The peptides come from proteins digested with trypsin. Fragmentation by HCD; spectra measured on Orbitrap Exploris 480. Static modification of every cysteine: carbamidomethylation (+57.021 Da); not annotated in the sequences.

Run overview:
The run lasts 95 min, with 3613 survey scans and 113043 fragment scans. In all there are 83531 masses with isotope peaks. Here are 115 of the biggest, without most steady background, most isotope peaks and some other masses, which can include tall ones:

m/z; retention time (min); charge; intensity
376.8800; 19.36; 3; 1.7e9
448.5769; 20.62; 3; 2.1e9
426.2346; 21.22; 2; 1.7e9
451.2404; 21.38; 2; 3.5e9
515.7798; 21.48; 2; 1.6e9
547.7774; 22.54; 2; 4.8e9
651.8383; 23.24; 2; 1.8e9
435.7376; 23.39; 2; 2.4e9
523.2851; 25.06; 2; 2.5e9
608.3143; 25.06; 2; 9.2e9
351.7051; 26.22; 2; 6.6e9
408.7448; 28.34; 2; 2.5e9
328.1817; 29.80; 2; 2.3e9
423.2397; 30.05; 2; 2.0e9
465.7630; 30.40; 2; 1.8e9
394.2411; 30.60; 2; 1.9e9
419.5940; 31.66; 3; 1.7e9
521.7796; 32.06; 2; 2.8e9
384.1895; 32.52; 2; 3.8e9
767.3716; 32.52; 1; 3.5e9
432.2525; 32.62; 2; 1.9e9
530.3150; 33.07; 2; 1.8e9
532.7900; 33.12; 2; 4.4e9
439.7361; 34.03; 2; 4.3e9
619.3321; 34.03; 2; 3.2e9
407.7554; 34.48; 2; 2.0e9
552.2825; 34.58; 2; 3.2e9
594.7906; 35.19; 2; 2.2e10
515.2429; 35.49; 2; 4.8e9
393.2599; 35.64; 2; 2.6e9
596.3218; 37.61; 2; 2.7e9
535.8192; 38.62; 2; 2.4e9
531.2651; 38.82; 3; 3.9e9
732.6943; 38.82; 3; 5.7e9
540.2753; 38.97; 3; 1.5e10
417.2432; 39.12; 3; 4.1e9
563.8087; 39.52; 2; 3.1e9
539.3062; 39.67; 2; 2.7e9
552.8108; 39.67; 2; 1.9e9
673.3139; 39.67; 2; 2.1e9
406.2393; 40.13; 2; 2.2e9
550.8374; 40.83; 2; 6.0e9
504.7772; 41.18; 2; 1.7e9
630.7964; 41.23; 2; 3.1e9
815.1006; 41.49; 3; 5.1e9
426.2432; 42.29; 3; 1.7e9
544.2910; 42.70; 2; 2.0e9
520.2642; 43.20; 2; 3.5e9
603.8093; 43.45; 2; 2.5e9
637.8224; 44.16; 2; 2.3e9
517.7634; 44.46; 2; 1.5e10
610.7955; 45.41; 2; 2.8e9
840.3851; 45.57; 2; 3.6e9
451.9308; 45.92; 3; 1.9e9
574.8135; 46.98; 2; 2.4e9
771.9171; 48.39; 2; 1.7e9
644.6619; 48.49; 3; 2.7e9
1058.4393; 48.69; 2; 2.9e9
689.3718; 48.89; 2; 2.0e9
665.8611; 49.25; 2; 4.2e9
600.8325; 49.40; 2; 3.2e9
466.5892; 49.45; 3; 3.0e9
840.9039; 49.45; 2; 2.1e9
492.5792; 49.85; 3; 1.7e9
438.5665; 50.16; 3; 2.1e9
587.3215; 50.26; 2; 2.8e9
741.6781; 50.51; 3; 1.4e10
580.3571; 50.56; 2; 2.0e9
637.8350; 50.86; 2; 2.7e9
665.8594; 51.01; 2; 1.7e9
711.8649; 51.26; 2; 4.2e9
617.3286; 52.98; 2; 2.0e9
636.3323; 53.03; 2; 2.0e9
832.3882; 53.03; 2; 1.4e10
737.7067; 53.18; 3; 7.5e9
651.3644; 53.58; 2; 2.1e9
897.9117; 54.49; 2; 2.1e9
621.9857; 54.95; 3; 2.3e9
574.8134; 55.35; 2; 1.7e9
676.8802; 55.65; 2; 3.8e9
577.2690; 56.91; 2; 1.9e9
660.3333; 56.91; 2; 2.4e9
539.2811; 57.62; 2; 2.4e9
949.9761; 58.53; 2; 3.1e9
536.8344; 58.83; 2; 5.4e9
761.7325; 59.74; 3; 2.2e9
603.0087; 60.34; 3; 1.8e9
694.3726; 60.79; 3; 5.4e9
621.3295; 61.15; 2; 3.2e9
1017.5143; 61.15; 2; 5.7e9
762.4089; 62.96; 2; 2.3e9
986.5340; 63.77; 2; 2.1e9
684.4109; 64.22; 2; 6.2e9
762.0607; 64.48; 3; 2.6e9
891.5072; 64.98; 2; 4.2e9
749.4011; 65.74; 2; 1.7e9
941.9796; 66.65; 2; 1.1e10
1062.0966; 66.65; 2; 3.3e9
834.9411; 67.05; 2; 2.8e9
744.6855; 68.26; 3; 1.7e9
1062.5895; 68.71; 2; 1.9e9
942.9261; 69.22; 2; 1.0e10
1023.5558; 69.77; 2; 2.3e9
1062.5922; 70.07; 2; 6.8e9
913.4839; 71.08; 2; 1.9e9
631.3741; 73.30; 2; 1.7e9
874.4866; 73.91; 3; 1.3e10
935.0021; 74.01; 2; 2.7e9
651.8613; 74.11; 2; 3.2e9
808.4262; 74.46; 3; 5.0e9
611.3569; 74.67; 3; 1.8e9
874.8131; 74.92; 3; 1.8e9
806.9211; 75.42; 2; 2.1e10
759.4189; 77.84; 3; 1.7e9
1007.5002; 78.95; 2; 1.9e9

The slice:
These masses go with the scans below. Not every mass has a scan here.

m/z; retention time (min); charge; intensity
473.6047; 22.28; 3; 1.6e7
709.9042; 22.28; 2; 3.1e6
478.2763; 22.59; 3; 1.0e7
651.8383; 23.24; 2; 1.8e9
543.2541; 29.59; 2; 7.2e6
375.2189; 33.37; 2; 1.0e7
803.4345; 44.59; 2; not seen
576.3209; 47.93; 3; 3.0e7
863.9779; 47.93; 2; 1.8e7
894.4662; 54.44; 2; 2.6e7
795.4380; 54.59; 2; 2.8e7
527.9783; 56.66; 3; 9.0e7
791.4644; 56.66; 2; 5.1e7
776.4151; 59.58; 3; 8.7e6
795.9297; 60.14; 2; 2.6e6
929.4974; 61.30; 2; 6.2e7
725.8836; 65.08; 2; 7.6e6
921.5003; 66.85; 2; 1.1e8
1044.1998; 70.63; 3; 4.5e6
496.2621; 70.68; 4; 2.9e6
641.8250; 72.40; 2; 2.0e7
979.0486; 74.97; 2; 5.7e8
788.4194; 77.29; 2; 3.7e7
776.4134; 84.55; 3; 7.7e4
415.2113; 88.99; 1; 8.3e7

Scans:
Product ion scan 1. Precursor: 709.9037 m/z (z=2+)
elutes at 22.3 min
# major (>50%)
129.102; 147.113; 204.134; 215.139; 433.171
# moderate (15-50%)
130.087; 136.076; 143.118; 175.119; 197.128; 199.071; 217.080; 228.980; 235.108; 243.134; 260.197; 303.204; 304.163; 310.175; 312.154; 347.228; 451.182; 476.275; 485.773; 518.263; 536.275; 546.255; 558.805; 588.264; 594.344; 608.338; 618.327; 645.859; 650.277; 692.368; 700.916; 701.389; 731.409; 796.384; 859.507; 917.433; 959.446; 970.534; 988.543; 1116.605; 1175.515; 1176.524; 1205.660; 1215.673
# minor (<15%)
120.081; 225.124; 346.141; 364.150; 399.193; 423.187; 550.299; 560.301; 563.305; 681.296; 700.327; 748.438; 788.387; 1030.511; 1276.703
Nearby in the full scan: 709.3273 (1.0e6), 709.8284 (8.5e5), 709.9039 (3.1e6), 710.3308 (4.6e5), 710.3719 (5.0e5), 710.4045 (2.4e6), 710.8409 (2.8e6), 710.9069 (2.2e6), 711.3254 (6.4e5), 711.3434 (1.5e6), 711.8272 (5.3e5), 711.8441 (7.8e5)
Possible peptides: {"K[+14.0157]AFQELKEQVGK": 0.90}
Annotation:
| m/z | ion |
|---|---|
| 147.113 | y1 |
| 204.134 | y2 |
| 303.204 | y3 |
| 560.301 | y5 |
| 1205.660 | y10 |
| 1276.703 | y11 |
| 618.327 | b5 |
| 731.409 | b6 |
| 859.507 | b7 |
| 988.543 | b8 |
| 1116.605 | b9 |
| 558.805 | b9²⁺ |
| 1215.673 | b10 |
| 608.338 | b10²⁺ |
| 129.102 | y1-H2O |
| 130.087 | y1-NH3 |
| 197.128 | b2-NH3 |
| 970.534 | b8-H2O |
| 485.773 | b8-H2O²⁺ |
| 550.299 | b9-NH3²⁺ |
| 701.389 | precursor-NH3²⁺ |
| 518.263 | int(FQEL) |
| 120.081 | F immonium |

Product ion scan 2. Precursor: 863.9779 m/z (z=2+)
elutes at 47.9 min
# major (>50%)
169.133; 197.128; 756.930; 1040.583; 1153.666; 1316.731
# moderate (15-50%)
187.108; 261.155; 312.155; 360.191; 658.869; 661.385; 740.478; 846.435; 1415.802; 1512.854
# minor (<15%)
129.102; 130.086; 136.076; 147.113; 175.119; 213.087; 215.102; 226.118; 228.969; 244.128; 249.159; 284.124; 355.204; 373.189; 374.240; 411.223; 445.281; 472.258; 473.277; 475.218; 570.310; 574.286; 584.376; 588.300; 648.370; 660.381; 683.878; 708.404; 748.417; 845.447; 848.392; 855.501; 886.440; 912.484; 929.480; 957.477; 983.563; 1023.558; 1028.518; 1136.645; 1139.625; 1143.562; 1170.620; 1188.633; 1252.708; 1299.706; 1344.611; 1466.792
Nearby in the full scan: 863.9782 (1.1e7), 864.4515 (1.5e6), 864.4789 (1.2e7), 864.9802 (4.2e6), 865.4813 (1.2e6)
Possible peptides: {"DVPVYLGQDRPILNK": 0.99}
Annotation:
| m/z | ion |
|---|---|
| 147.113 | y1 |
| 261.155 | y2 |
| 374.240 | y3 |
| 584.376 | y5 |
| 740.478 | y6 |
| 855.501 | y7 |
| 983.563 | y8 |
| 1040.583 | y9 |
| 1153.666 | y10 |
| 1316.731 | y11 |
| 658.869 | y11²⁺ |
| 1415.802 | y12 |
| 708.404 | y12²⁺ |
| 1512.854 | y13 |
| 756.930 | y13²⁺ |
| 215.102 | b2 |
| 312.155 | b3 |
| 411.223 | b4 |
| 574.286 | b5 |
| 1466.792 | b13 |
| 129.102 | y1-H2O |
| 130.086 | y1-NH3 |
| 244.128 | y2-NH3 |
| 1023.558 | y9-NH3 |
| 1136.645 | y10-NH3 |
| 1299.706 | y11-NH3 |
| 748.417 | y13-NH3²⁺ |
| 187.108 | a2 |
| 169.133 | int(VP-CO) |
| 197.128 | int(VP) |
| 360.191 | int(PVY) |
| 473.277 | int(PVYL) |
| 136.076 | Y immonium |

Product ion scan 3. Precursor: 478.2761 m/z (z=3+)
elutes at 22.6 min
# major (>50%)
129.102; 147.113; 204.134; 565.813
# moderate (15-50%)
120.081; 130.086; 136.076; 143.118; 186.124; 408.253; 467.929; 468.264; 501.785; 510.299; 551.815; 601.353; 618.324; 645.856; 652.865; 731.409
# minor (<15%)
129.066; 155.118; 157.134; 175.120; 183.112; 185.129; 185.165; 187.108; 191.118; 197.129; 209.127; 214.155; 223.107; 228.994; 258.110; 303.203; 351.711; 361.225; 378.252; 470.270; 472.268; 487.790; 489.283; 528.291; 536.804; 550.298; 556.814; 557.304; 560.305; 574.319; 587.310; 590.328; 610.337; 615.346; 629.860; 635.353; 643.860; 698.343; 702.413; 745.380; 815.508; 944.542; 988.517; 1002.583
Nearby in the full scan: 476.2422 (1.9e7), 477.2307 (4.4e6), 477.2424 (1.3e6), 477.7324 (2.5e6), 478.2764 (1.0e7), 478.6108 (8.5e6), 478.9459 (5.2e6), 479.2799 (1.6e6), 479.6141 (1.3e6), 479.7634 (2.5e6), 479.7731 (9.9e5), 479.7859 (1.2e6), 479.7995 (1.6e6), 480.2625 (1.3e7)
Compared with scan 1, the neutral mass is about 14.01 Da heavier. The peaks in common include that scan's b5, b6, y1, y2, y3 and y5. Moved by the same mass, divided by the ion's charge: scan 1's b9²⁺ to 565.813, b10²⁺ to 615.346.
Possible peptides: {"K[+14.0157]AFQELK[+14.0157]EQVGK": 0.70, "K[+14.0157]AFQELKE[+14.0157]QVGK": 0.20}
The fragments leave the site open.
Annotation, assuming the first:
| m/z | ion |
|---|---|
| 147.113 | y1 |
| 204.134 | y2 |
| 303.203 | y3 |
| 560.305 | y5 |
| 702.413 | y6 |
| 351.711 | y6²⁺ |
| 408.253 | y7²⁺ |
| 944.542 | y8 |
| 536.804 | y9²⁺ |
| 610.337 | y10²⁺ |
| 645.856 | y11²⁺ |
| 214.155 | b2 |
| 361.225 | b3 |
| 489.283 | b4 |
| 618.324 | b5 |
| 731.409 | b6 |
| 501.785 | b8²⁺ |
| 565.813 | b9²⁺ |
| 615.346 | b10²⁺ |
| 643.860 | b11²⁺ |
| 129.102 | y1-H2O |
| 130.086 | y1-NH3 |
| 186.124 | y2-H2O |
| 187.108 | y2-NH3 |
| 528.291 | y9-NH3²⁺ |
| 197.129 | b2-NH3 |
| 556.814 | b9-H2O²⁺ |
| 557.304 | b9-NH3²⁺ |
| 590.328 | a5 |
| 258.110 | int(QE) |
| 120.081 | F immonium |

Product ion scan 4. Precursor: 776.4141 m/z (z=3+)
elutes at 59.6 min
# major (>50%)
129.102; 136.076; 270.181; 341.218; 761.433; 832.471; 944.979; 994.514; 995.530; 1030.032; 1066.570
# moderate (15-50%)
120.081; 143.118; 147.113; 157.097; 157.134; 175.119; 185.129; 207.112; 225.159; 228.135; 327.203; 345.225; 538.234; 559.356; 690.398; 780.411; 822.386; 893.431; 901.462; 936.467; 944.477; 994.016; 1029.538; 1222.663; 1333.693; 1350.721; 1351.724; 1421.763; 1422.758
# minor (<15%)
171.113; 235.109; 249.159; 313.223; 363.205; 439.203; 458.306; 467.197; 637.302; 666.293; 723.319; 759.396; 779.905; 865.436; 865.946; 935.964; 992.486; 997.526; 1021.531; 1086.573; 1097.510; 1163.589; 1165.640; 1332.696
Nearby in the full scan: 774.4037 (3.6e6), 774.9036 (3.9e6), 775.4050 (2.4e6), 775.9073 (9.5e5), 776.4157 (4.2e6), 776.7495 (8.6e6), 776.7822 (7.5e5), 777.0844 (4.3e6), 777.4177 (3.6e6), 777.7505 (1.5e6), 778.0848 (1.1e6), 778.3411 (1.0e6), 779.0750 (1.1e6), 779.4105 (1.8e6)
Possible peptides: {"GVIAVSAGNHAQGVAYAAMT[+27.9949]LGIK": 0.60}
Annotation:
| m/z | ion |
|---|---|
| 147.113 | y1 |
| 559.356 | y5 |
| 690.398 | y6 |
| 761.433 | y7 |
| 832.471 | y8 |
| 995.530 | y9 |
| 1066.570 | y10 |
| 1165.640 | y11 |
| 1222.663 | y12 |
| 1350.721 | y13 |
| 1421.763 | y14 |
| 779.905 | y15²⁺ |
| 865.436 | y17²⁺ |
| 944.477 | y19²⁺ |
| 994.016 | y20²⁺ |
| 1029.538 | y21²⁺ |
| 157.097 | b2 |
| 270.181 | b3 |
| 341.218 | b4 |
| 1332.696 | b15 |
| 1333.693 | y13-NH3 |
| 935.964 | y19-NH3²⁺ |
| 129.102 | a2 |
| 313.223 | a4 |
| 143.118 | int(AV-CO) |
| 157.134 | int(IA-CO) |
| 171.113 | int(AV) |
| 185.129 | int(IA) |
| 228.135 | int(GVA) |
| 235.109 | int(AY) |
| 136.076 | Y immonium |
| 780.411 | y15²⁺+i |
| 936.467 | y19-NH3²⁺+i |
| 1351.724 | y13+i |
| 1422.758 | y14+i |

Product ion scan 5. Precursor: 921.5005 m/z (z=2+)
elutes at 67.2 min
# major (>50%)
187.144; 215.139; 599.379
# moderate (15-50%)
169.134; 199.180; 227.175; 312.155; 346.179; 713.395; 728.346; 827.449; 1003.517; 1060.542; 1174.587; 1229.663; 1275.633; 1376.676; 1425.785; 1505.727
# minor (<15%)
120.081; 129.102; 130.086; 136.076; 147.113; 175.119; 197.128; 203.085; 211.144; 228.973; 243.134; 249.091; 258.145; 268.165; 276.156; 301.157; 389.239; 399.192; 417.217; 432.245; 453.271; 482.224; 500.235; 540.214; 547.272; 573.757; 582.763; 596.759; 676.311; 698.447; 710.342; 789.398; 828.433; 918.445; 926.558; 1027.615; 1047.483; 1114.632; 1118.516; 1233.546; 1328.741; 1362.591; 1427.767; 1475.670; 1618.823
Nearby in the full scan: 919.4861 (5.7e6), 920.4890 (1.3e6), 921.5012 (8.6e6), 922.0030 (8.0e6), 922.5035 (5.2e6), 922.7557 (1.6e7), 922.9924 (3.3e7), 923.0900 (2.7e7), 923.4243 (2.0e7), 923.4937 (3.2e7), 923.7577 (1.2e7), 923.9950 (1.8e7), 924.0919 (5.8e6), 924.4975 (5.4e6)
Possible peptides: {"TLMAPVDSTVEVPIIEK": 0.99}
Annotation:
| m/z | ion |
|---|---|
| 147.113 | y1 |
| 276.156 | y2 |
| 389.239 | y3 |
| 599.379 | y5 |
| 698.447 | y6 |
| 926.558 | y8 |
| 1027.615 | y9 |
| 1114.632 | y10 |
| 1229.663 | y11 |
| 1328.741 | y12 |
| 1425.785 | y13 |
| 713.395 | y13²⁺ |
| 215.139 | b2 |
| 346.179 | b3 |
| 417.217 | b4 |
| 129.102 | y1-H2O |
| 130.086 | y1-NH3 |
| 258.145 | y2-H2O |
| 197.128 | b2-H2O |
| 187.144 | a2 |
| 199.180 | int(II-CO) |
| 203.085 | int(MA) |
| 211.144 | int(PI) |
| 227.175 | int(II) |
| 243.134 | int(IE) |
| 268.165 | int(APV) |
| 312.155 | int(PVD) |
| 453.271 | int(PIIE) |
| 500.235 | int(PVDST) |

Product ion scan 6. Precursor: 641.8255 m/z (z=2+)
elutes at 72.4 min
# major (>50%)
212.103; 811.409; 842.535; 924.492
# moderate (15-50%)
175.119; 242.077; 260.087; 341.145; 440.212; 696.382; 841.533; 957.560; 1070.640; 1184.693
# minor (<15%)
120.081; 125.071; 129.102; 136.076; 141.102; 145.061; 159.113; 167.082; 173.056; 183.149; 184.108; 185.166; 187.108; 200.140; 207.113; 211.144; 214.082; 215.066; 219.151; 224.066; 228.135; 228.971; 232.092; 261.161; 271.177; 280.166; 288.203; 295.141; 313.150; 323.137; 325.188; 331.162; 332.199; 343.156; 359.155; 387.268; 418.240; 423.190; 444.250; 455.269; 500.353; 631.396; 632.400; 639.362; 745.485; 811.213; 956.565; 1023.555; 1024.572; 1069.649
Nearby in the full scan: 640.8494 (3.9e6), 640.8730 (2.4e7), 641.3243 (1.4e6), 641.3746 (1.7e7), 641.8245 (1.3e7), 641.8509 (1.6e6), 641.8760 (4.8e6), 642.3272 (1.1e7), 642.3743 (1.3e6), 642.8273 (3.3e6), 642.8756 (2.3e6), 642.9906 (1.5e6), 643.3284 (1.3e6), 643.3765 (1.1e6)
Possible peptides: {"DGSVIDGGFFIR": 0.99}
Annotation:
| m/z | ion |
|---|---|
| 175.119 | y1 |
| 288.203 | y2 |
| 639.362 | y5 |
| 696.382 | y6 |
| 811.409 | y7 |
| 924.492 | y8 |
| 1023.555 | y9 |
| 173.056 | b2 |
| 260.087 | b3 |
| 359.155 | b4 |
| 271.177 | y2-NH3 |
| 418.240 | y3-NH3 |
| 242.077 | b3-H2O |
| 341.145 | b4-H2O |
| 145.061 | a2 |
| 232.092 | a3 |
| 331.162 | a4 |
| 159.113 | int(SV-CO) |
| 187.108 | int(SV) |
| 261.161 | int(FI) |
| 120.081 | F immonium |

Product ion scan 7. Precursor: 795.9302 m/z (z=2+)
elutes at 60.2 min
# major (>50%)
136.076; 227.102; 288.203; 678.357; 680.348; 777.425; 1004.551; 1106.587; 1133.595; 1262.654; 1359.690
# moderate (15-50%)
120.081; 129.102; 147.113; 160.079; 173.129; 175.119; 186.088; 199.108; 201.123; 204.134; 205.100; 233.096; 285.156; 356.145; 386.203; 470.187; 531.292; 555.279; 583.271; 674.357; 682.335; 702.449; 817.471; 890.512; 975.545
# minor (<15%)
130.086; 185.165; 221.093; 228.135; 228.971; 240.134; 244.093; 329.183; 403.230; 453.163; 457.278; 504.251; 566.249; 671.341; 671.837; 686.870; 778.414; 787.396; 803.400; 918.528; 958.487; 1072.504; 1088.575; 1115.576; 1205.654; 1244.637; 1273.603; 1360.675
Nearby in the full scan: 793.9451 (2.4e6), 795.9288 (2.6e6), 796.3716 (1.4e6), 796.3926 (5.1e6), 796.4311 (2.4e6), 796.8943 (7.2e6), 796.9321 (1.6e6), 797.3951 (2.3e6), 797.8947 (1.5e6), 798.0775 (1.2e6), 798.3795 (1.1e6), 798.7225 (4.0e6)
Possible peptides: {"SIQGVMGTN[+0.9840]STIILR": 0.99}
Annotation:
| m/z | ion |
|---|---|
| 175.119 | y1 |
| 288.203 | y2 |
| 702.449 | y6 |
| 817.471 | y7 |
| 918.528 | y8 |
| 975.545 | y9 |
| 1106.587 | y10 |
| 1205.654 | y11 |
| 201.123 | b2 |
| 329.183 | b3 |
| 386.203 | b4 |
| 1088.575 | y10-H2O |
| 686.870 | y13-H2O²⁺ |
| 173.129 | a2 |
| 285.156 | int(QGV) |

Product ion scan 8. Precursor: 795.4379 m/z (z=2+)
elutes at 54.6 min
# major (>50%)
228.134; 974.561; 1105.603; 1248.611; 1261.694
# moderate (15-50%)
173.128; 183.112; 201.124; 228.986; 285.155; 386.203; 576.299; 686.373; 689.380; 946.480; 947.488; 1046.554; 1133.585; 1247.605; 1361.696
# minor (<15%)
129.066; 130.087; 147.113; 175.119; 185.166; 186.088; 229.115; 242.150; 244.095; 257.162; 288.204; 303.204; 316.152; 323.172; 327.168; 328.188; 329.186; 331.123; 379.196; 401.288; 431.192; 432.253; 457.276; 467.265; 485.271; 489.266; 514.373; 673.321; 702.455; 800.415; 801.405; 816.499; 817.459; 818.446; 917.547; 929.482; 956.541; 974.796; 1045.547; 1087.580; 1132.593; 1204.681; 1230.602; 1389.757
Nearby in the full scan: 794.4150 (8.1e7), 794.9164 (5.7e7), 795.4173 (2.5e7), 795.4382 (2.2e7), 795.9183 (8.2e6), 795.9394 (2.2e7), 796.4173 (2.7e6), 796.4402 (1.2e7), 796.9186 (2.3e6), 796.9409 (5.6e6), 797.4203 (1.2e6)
Relative to scan 7, this peptide measures about 0.98 Da lighter. The peaks in common include scan 7's b2, b3, b4, y1, y2 and y6. Moved by the same mass: that scan's y7 to 816.499, y8 to 917.547, y9 to 974.561, y10 to 1105.603, y11 to 1204.681.
Possible peptides: {"SIQGVMGTNSTIILR": 0.99}
Annotation:
| m/z | ion |
|---|---|
| 175.119 | y1 |
| 288.204 | y2 |
| 401.288 | y3 |
| 514.373 | y4 |
| 702.455 | y6 |
| 816.499 | y7 |
| 917.547 | y8 |
| 974.561 | y9 |
| 1105.603 | y10 |
| 1204.681 | y11 |
| 1261.694 | y12 |
| 1389.757 | y13 |
| 201.124 | b2 |
| 329.186 | b3 |
| 386.203 | b4 |
| 485.271 | b5 |
| 956.541 | y9-H2O |
| 1087.580 | y10-H2O |
| 686.373 | y13-H2O²⁺ |
| 183.112 | b2-H2O |
| 467.265 | b5-H2O |
| 173.128 | a2 |
| 457.276 | a5 |
| 186.088 | int(QG) |
| 242.150 | int(IQ) |
| 285.155 | int(QGV) |

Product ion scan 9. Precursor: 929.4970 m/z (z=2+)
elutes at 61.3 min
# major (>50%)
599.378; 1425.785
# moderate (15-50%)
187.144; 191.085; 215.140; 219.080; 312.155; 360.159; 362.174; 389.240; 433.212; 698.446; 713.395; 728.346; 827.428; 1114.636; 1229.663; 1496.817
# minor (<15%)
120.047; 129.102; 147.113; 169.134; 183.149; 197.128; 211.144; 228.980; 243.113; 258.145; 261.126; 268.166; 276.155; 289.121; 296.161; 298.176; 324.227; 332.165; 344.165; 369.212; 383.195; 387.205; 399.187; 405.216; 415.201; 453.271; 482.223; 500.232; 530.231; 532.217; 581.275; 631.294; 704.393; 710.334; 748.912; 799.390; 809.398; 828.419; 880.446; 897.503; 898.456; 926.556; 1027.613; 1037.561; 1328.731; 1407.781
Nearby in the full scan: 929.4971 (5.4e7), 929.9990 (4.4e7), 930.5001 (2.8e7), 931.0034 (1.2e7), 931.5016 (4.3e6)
Relative to scan 5, this peptide measures about 15.99 Da heavier. The peaks in common include that scan's y6, y8, y9, y10, y11, y12, y13 and y13²⁺. Shifted by that mass: that scan's b3 to 362.174, b4 to 433.212.
Possible peptides: {"TLM[+15.9949]APVDSTVEVPIIEK": 0.99}
Annotation:
| m/z | ion |
|---|---|
| 147.113 | y1 |
| 276.155 | y2 |
| 389.240 | y3 |
| 599.378 | y5 |
| 698.446 | y6 |
| 926.556 | y8 |
| 1027.613 | y9 |
| 1114.636 | y10 |
| 1229.663 | y11 |
| 1328.731 | y12 |
| 1425.785 | y13 |
| 713.395 | y13²⁺ |
| 1496.817 | y14 |
| 748.912 | y14²⁺ |
| 215.140 | b2 |
| 362.174 | b3 |
| 433.212 | b4 |
| 129.102 | y1-H2O |
| 258.145 | y2-H2O |
| 1407.781 | y13-H2O |
| 704.393 | y13-H2O²⁺ |
| 197.128 | b2-H2O |
| 298.176 | b3-CH4SO |
| 344.165 | b3-H2O |
| 369.212 | b4-CH4SO |
| 415.201 | b4-H2O |
| 187.144 | a2 |
| 405.216 | a4 |
| 897.503 | precursor-CH4SO²⁺ |
| 183.149 | int(PI-CO) |
| 191.085 | int(M[+15.9949]A-CO) |
| 211.144 | int(PI) |
| 219.080 | int(M[+15.9949]A) |
| 261.126 | int(LM[+15.9949]) |
| 268.166 | int(APV) |
| 312.155 | int(PVD) |
| 324.227 | int(PII) |
| 332.165 | int(LM[+15.9949]A) |
| 383.195 | int(APVD) |
| 399.187 | int(PVDS) |
| 453.271 | int(PIIE) |
| 500.232 | int(PVDST) |

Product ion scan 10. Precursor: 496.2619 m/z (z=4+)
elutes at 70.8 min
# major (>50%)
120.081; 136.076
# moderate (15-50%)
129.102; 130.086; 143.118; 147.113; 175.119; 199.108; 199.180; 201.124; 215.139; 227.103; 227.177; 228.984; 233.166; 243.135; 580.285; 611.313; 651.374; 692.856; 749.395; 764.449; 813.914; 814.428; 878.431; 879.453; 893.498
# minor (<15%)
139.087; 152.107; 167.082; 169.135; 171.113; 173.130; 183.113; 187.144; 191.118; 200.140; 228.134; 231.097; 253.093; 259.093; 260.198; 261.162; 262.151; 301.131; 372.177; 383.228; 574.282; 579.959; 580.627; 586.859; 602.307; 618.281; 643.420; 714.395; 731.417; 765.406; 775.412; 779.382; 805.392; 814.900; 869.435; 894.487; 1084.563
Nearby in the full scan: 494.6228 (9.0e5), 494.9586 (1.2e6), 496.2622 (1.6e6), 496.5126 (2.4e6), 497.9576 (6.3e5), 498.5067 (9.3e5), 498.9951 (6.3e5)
Possible peptides: unidentified

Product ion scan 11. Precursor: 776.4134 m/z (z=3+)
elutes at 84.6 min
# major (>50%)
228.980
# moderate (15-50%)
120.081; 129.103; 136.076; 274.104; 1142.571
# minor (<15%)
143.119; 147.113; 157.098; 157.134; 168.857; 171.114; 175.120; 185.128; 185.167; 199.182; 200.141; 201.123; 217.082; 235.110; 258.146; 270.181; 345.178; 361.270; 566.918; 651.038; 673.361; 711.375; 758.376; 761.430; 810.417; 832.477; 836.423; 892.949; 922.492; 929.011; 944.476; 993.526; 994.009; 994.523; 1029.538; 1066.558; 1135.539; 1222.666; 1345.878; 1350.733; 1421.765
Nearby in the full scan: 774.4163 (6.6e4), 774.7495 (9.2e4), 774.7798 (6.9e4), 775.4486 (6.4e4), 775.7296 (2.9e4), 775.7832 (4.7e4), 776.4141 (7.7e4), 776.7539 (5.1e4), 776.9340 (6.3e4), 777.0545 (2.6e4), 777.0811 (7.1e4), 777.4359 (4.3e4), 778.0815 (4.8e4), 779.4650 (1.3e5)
Possible peptides: {"GVIAVSAGNHAQGVAYAAMT[+27.9949]LGIK": 0.35}
Annotation:
| m/z | ion |
|---|---|
| 147.113 | y1 |
| 761.430 | y7 |
| 832.477 | y8 |
| 1066.558 | y10 |
| 1222.666 | y12 |
| 1350.733 | y13 |
| 1421.765 | y14 |
| 711.375 | y14²⁺ |
| 944.476 | y19²⁺ |
| 994.009 | y20²⁺ |
| 1029.538 | y21²⁺ |
| 157.098 | b2 |
| 270.181 | b3 |
| 673.361 | y6-NH3 |
| 810.417 | b18-H2O²⁺ |
| 129.103 | a2 |
| 258.146 | int(AVS) |
| 136.076 | Y immonium |

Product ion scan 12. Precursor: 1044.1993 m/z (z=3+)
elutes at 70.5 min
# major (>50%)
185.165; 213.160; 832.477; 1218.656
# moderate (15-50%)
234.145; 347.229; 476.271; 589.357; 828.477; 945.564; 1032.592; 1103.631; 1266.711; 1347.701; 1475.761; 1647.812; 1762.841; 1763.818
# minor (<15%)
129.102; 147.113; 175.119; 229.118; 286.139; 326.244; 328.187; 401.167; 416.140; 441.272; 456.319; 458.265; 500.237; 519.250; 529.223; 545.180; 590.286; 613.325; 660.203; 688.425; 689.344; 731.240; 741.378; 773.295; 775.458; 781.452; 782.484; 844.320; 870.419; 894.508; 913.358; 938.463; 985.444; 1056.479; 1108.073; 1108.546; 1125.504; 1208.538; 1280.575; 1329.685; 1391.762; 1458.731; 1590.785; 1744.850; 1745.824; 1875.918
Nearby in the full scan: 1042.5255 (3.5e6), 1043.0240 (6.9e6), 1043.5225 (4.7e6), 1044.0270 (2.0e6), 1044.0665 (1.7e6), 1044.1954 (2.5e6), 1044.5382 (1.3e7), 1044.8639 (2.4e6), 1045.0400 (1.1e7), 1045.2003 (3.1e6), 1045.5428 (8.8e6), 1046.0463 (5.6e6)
Possible peptides: not identified

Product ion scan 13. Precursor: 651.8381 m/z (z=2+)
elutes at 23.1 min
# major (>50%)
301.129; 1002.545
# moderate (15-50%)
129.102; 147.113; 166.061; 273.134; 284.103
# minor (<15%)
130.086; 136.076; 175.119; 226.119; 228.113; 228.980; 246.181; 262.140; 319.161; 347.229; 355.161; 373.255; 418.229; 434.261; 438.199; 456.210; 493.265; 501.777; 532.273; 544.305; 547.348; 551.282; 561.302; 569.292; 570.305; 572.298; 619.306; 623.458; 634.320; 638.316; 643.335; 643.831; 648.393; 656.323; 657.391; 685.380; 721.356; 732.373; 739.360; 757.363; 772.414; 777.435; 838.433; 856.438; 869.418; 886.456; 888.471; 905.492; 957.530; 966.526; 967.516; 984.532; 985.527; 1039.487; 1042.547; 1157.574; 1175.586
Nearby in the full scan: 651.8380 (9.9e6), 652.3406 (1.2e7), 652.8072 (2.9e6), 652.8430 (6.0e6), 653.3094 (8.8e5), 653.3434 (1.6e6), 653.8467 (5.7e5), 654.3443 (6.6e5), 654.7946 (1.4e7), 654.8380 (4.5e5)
Possible peptides: no reliable match

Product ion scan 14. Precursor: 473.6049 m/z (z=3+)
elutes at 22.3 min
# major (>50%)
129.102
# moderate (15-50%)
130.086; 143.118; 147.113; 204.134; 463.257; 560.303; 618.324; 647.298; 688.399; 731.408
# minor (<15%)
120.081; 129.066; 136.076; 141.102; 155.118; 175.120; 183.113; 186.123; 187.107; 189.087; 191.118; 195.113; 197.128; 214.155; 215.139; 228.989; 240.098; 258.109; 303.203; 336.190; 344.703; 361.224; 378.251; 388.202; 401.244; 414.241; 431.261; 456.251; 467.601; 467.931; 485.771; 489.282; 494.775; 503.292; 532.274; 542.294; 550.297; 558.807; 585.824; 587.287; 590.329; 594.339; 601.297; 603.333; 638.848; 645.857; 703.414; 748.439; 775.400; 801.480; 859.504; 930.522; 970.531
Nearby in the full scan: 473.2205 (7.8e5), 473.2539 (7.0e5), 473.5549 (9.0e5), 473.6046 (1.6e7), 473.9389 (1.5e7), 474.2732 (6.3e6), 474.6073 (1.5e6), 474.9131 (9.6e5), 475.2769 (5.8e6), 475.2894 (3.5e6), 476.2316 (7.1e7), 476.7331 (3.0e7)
Same neutral mass as scan 1, in a different charge state and at about the same time. Shared peaks include that scan's b5, b6, b7, b9²⁺, y1, y2, y3 and y5.
Possible peptides: {"K[+14.0157]AFQELKEQVGK": 0.90}
Annotation:
| m/z | ion |
|---|---|
| 147.113 | y1 |
| 204.134 | y2 |
| 303.203 | y3 |
| 431.261 | y4 |
| 560.303 | y5 |
| 688.399 | y6 |
| 344.703 | y6²⁺ |
| 801.480 | y7 |
| 401.244 | y7²⁺ |
| 930.522 | y8 |
| 603.333 | y10²⁺ |
| 638.848 | y11²⁺ |
| 214.155 | b2 |
| 361.224 | b3 |
| 489.282 | b4 |
| 618.324 | b5 |
| 731.408 | b6 |
| 859.504 | b7 |
| 494.775 | b8²⁺ |
| 558.807 | b9²⁺ |
| 129.102 | y1-H2O |
| 130.086 | y1-NH3 |
| 186.123 | y2-H2O |
| 187.107 | y2-NH3 |
| 542.294 | y5-H2O |
| 336.190 | y6-NH3²⁺ |
| 197.128 | b2-NH3 |
| 601.297 | b5-NH3 |
| 970.531 | b8-H2O |
| 485.771 | b8-H2O²⁺ |
| 550.297 | b9-NH3²⁺ |
| 590.329 | a5 |
| 703.414 | a6 |
| 467.601 | precursor-H2O³⁺ |
| 467.931 | precursor-NH3³⁺ |
| 240.098 | int(QE-H2O) |
| 258.109 | int(QE) |
| 120.081 | F immonium |

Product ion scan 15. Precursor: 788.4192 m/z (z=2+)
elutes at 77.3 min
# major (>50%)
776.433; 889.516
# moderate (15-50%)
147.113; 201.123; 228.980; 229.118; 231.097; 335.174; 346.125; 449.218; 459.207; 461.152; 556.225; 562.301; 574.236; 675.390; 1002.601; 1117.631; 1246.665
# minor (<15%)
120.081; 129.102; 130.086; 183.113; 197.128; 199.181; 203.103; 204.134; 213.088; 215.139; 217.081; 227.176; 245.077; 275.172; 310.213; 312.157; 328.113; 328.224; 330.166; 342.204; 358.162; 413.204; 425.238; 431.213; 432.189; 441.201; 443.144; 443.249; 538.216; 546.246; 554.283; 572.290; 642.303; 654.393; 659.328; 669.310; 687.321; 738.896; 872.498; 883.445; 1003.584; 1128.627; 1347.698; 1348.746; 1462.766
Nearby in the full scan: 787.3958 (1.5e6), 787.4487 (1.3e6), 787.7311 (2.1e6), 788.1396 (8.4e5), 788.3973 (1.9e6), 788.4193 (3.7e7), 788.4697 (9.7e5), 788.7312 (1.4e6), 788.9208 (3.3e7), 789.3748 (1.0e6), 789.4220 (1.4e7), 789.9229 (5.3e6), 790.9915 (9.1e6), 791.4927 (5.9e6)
Possible peptides: none found

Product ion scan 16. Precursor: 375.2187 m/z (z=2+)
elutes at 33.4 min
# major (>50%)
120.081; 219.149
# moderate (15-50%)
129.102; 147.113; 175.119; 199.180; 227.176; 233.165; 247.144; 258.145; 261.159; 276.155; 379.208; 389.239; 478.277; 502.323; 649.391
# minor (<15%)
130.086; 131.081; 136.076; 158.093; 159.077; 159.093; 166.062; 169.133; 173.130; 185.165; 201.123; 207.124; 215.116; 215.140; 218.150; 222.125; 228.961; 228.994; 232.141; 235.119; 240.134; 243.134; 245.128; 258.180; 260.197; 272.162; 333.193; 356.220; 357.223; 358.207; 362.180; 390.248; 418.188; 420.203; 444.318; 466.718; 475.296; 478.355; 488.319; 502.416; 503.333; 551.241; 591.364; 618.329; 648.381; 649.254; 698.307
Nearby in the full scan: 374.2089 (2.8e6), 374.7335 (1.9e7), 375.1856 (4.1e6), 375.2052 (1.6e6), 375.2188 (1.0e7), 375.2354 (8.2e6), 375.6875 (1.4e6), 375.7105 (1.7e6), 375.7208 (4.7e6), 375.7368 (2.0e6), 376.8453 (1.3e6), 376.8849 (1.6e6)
Possible peptides: {"TGLVFGR": 0.99}
Annotation:
| m/z | ion |
|---|---|
| 175.119 | y1 |
| 232.141 | y2 |
| 379.208 | y3 |
| 478.277 | y4 |
| 591.364 | y5 |
| 648.381 | y6 |
| 159.077 | b2 |
| 272.162 | b3 |
| 158.093 | y1-NH3 |
| 215.116 | y2-NH3 |
| 362.180 | y3-NH3 |
| 131.081 | a2 |
| 120.081 | F immonium |

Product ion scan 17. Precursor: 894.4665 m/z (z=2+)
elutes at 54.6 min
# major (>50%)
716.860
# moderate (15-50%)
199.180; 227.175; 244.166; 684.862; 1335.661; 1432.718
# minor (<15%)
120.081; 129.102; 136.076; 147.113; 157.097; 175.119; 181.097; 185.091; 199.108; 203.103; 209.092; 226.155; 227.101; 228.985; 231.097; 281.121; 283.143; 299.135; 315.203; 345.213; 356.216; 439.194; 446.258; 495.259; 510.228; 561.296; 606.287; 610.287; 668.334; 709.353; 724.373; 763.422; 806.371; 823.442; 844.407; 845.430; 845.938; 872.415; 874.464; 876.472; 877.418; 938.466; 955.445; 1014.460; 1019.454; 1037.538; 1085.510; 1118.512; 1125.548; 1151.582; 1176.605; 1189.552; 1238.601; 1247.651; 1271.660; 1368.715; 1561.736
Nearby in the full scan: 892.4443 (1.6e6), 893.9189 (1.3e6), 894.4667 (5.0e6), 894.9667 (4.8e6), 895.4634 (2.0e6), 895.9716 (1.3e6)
Possible peptides: {"LIEPPSNVDVYM[+15.9949]VAPK": 0.99}
Annotation:
| m/z | ion |
|---|---|
| 147.113 | y1 |
| 244.166 | y2 |
| 315.203 | y3 |
| 561.296 | y5 |
| 724.373 | y6 |
| 823.442 | y7 |
| 938.466 | y8 |
| 1037.538 | y9 |
| 1151.582 | y10 |
| 1238.601 | y11 |
| 1335.661 | y12 |
| 668.334 | y12²⁺ |
| 1432.718 | y13 |
| 716.860 | y13²⁺ |
| 1561.736 | y14 |
| 227.175 | b2 |
| 356.216 | b3 |
| 129.102 | y1-H2O |
| 226.155 | y2-H2O |
| 874.464 | y8-CH4SO |
| 1271.660 | y12-CH4SO |
| 1368.715 | y13-CH4SO |
| 684.862 | y13-CH4SO²⁺ |
| 199.180 | a2 |
| 157.097 | int(PS-CO) |
| 185.091 | int(PS) |
| 199.108 | int(EP-CO) |
| 209.092 | int(EP-H2O) |
| 227.101 | int(EP) |
| 299.135 | int(PSN) |
| 495.259 | int(PPSNV) |
| 610.287 | int(PPSNVD) |
| 136.076 | Y immonium |

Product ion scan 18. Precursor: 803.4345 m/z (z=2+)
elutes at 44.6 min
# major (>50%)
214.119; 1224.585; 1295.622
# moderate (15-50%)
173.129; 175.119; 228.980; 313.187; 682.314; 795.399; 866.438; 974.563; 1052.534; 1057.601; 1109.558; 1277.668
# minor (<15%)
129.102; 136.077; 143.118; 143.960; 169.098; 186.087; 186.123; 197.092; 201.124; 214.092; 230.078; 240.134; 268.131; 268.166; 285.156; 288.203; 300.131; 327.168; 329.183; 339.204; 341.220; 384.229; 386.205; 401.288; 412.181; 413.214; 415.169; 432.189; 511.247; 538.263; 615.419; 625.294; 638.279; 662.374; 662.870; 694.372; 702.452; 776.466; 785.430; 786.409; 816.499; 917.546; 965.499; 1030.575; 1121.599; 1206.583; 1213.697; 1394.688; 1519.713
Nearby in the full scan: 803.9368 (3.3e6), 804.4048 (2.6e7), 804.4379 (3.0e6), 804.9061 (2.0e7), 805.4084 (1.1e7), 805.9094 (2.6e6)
Relative to scan 8, the neutral mass is about 15.99 Da heavier. The peaks in common include scan 8's b4, y1, y2, y3, y6, y7, y8 and y9. Shifted by that mass: scan 8's y10 to 1121.599.
Possible peptides: {"SIQGVM[+15.9949]GTNSTIILR": 0.99}
Annotation:
| m/z | ion |
|---|---|
| 175.119 | y1 |
| 288.203 | y2 |
| 401.288 | y3 |
| 615.419 | y5 |
| 702.452 | y6 |
| 816.499 | y7 |
| 917.546 | y8 |
| 974.563 | y9 |
| 1121.599 | y10 |
| 201.124 | b2 |
| 329.183 | b3 |
| 386.205 | b4 |
| 1057.601 | y10-CH4SO |
| 1213.697 | y12-CH4SO |
| 694.372 | y13-H2O²⁺ |
| 173.129 | a2 |
| 285.156 | int(QGV) |
| 432.189 | int(QGVM[+15.9949]) |

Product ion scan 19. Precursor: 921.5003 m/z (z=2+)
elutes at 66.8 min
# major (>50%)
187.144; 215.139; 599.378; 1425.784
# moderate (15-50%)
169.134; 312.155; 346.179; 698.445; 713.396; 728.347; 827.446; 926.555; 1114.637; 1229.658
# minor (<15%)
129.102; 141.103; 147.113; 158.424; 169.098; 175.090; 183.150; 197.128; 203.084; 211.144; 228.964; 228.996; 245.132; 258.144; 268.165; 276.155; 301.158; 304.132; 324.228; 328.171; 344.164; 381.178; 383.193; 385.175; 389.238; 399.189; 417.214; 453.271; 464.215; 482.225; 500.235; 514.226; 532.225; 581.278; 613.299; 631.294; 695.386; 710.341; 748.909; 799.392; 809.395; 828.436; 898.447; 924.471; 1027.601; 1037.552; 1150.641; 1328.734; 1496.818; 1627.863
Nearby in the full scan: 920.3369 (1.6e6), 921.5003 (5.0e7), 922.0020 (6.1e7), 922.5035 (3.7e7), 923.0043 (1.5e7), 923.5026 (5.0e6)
Same precursor as scan 5 and at about the same time. Shared peaks include scan 5's y6, y8, y9, y10, y11, y12, y13 and y13²⁺.
Possible peptides: {"TLMAPVDSTVEVPIIEK": 0.99}
Annotation:
| m/z | ion |
|---|---|
| 147.113 | y1 |
| 276.155 | y2 |
| 389.238 | y3 |
| 599.378 | y5 |
| 698.445 | y6 |
| 926.555 | y8 |
| 1027.601 | y9 |
| 1114.637 | y10 |
| 1229.658 | y11 |
| 1328.734 | y12 |
| 1425.784 | y13 |
| 713.396 | y13²⁺ |
| 1496.818 | y14 |
| 748.909 | y14²⁺ |
| 1627.863 | y15 |
| 215.139 | b2 |
| 346.179 | b3 |
| 417.214 | b4 |
| 129.102 | y1-H2O |
| 258.144 | y2-H2O |
| 197.128 | b2-H2O |
| 328.171 | b3-H2O |
| 187.144 | a2 |
| 141.103 | int(AP-CO) |
| 169.098 | int(AP) |
| 175.090 | int(MA-CO) |
| 183.150 | int(PI-CO) |
| 203.084 | int(MA) |
| 211.144 | int(PI) |
| 245.132 | int(LM) |
| 268.165 | int(APV) |
| 312.155 | int(PVD) |
| 324.228 | int(PII) |
| 383.193 | int(APVD) |
| 399.189 | int(PVDS) |
| 453.271 | int(PIIE) |
| 500.235 | int(PVDST) |

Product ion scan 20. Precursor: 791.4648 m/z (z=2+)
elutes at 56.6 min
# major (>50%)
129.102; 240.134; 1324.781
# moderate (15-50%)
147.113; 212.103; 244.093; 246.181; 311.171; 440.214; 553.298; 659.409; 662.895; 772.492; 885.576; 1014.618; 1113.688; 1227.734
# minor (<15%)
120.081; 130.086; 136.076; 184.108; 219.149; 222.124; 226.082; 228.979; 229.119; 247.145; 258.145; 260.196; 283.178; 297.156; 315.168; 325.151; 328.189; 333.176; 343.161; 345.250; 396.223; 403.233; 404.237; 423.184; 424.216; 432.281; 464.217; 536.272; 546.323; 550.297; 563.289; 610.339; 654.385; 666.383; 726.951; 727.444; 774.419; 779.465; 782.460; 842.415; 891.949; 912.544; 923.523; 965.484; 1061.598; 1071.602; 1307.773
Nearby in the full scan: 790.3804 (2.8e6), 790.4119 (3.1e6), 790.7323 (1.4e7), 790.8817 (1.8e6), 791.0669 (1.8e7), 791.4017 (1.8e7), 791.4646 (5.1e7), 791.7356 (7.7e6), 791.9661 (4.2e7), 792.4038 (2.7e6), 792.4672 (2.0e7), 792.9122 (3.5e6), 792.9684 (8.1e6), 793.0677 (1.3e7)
Possible peptides: {"EKPNVELILNSVVK": 0.99}
Annotation:
| m/z | ion |
|---|---|
| 147.113 | y1 |
| 246.181 | y2 |
| 345.250 | y3 |
| 432.281 | y4 |
| 546.323 | y5 |
| 659.409 | y6 |
| 772.492 | y7 |
| 885.576 | y8 |
| 1014.618 | y9 |
| 1113.688 | y10 |
| 1227.734 | y11 |
| 1324.781 | y12 |
| 662.895 | y12²⁺ |
| 258.145 | b2 |
| 923.523 | b8 |
| 129.102 | y1-H2O |
| 130.086 | y1-NH3 |
| 654.385 | y12-NH3²⁺ |
| 240.134 | b2-H2O |
| 550.297 | b5-H2O |
| 610.339 | b11-H2O²⁺ |
| 782.460 | precursor-H2O²⁺ |
| 184.108 | int(PN-CO) |
| 212.103 | int(PN) |
| 229.119 | int(VE) |
| 297.156 | int(LNS-H2O) |
| 311.171 | int(PNV) |
| 315.168 | int(LNS) |
| 325.151 | int(NVE-H2O) |
| 343.161 | int(NVE) |
| 440.214 | int(PNVE) |
| 553.298 | int(PNVEL) |
| 666.383 | int(PNVELI) |

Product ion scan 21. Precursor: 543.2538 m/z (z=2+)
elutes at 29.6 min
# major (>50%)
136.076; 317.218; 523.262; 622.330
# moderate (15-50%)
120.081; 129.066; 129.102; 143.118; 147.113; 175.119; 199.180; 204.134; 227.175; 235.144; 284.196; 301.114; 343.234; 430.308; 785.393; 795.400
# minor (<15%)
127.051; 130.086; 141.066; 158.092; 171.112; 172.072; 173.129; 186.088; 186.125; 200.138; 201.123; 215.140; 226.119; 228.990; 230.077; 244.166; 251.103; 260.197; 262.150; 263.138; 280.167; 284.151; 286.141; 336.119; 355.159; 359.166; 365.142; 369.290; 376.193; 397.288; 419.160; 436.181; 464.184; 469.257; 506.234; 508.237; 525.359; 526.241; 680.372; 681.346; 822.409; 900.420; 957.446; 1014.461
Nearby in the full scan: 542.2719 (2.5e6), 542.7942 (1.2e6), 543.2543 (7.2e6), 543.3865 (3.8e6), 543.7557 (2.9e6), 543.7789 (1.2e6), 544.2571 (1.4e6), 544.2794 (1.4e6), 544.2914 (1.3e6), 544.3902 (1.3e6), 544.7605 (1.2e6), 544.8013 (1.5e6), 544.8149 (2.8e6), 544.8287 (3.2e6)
Possible peptides: {"AGGDYVFNSR": 0.99}
Annotation:
| m/z | ion |
|---|---|
| 175.119 | y1 |
| 262.150 | y2 |
| 376.193 | y3 |
| 523.262 | y4 |
| 622.330 | y5 |
| 785.393 | y6 |
| 900.420 | y7 |
| 957.446 | y8 |
| 1014.461 | y9 |
| 129.066 | b2 |
| 186.088 | b3 |
| 301.114 | b4 |
| 359.166 | y3-NH3 |
| 506.234 | y4-NH3 |
| 158.092 | a3 |
| 230.077 | int(GGD) |
| 336.119 | int(GDY) |
| 120.081 | F immonium |
| 136.076 | Y immonium |

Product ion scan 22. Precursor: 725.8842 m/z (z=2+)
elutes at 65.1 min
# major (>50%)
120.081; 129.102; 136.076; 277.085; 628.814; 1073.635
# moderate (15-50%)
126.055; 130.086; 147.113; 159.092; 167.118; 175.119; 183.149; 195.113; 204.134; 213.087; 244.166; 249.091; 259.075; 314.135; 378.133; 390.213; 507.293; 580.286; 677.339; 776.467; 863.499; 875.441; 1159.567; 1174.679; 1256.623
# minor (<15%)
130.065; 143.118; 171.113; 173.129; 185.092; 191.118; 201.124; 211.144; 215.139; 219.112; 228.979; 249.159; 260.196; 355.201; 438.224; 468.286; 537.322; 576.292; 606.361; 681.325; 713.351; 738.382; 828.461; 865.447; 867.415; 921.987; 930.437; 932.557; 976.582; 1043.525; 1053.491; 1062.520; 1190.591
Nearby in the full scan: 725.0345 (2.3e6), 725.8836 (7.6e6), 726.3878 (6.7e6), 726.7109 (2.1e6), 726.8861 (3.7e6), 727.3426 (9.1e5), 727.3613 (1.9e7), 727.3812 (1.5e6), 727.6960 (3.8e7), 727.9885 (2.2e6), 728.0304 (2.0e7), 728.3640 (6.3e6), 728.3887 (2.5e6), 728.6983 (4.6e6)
Possible peptides: {"M[+15.9949]ETPISGLVNFVK": 0.99}
Annotation:
| m/z | ion |
|---|---|
| 147.113 | y1 |
| 507.293 | y4 |
| 606.361 | y5 |
| 776.467 | y7 |
| 863.499 | y8 |
| 976.582 | y9 |
| 1073.635 | y10 |
| 537.322 | y10²⁺ |
| 1174.679 | y11 |
| 277.085 | b2 |
| 378.133 | b3 |
| 129.102 | y1-H2O |
| 130.086 | y1-NH3 |
| 213.087 | b2-CH4SO |
| 259.075 | b2-H2O |
| 314.135 | b3-CH4SO |
| 249.091 | a2 |
| 120.081 | F immonium |

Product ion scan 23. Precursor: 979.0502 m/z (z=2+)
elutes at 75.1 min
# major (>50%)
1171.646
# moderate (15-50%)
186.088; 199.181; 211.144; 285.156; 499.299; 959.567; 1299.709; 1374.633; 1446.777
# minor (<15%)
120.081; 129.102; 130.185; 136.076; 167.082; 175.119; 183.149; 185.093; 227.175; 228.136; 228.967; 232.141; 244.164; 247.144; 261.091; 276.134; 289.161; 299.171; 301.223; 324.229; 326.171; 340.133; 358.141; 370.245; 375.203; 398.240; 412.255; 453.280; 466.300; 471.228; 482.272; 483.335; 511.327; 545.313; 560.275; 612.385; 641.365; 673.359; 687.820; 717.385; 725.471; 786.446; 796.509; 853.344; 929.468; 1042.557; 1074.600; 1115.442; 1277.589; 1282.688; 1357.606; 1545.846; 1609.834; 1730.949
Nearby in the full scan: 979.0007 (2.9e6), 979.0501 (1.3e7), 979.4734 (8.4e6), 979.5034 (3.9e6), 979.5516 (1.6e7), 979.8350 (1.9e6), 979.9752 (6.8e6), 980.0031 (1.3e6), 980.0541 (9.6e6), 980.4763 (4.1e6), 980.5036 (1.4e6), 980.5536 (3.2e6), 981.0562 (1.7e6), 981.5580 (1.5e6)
Possible peptides: {"LIGQVFQPDYALLPIGGR": 0.99}
Annotation:
| m/z | ion |
|---|---|
| 175.119 | y1 |
| 232.141 | y2 |
| 289.161 | y3 |
| 499.299 | y5 |
| 612.385 | y6 |
| 725.471 | y7 |
| 796.509 | y8 |
| 959.567 | y9 |
| 1074.600 | y10 |
| 1171.646 | y11 |
| 1299.709 | y12 |
| 1446.777 | y13 |
| 1545.846 | y14 |
| 1730.949 | y16 |
| 227.175 | b2 |
| 412.255 | b4 |
| 511.327 | b5 |
| 786.446 | b7 |
| 482.272 | y5-NH3 |
| 1282.688 | y12-NH3 |
| 641.365 | b6-NH3 |
| 199.181 | a2 |
| 183.149 | int(LP-CO) |
| 186.088 | int(GQ) |
| 211.144 | int(LP) |
| 228.136 | int(QV) |
| 247.144 | int(VF) |
| 276.134 | int(FQ) |
| 285.156 | int(GQV) |
| 299.171 | int(IGQ) |
| 324.229 | int(LLP) |
| 375.203 | int(QVF) |
| 398.240 | int(IGQV) |
| 560.275 | int(PDYAL) |
| 673.359 | int(PDYALL) |
| 120.081 | F immonium |
| 136.076 | Y immonium |

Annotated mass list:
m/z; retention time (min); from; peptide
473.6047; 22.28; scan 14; K[+14.0157]AFQELKEQVGK
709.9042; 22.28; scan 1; K[+14.0157]AFQELKEQVGK
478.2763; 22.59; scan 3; K[+14.0157]AFQELK[+14.0157]EQVGK (site uncertain)
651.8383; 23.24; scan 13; unlabelled
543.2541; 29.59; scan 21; AGGDYVFNSR
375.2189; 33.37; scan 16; TGLVFGR
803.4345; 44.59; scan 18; SIQGVM[+15.9949]GTNSTIILR
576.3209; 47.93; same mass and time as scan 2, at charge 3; DVPVYLGQDRPILNK
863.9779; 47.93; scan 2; DVPVYLGQDRPILNK
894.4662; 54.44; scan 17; LIEPPSNVDVYM[+15.9949]VAPK
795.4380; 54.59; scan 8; SIQGVMGTNSTIILR
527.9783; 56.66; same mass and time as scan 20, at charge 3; EKPNVELILNSVVK
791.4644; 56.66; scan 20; EKPNVELILNSVVK
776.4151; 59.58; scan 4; GVIAVSAGNHAQGVAYAAMT[+27.9949]LGIK (uncertain)
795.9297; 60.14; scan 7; SIQGVMGTN[+0.9840]STIILR
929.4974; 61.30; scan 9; TLM[+15.9949]APVDSTVEVPIIEK
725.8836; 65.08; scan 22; M[+15.9949]ETPISGLVNFVK
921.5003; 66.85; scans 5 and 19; TLMAPVDSTVEVPIIEK
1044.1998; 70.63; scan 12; unlabelled
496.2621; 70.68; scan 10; unlabelled
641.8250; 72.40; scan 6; DGSVIDGGFFIR
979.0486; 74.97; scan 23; LIGQVFQPDYALLPIGGR
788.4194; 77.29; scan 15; unlabelled
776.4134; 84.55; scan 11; GVIAVSAGNHAQGVAYAAMT[+27.9949]LGIK (only a guess)
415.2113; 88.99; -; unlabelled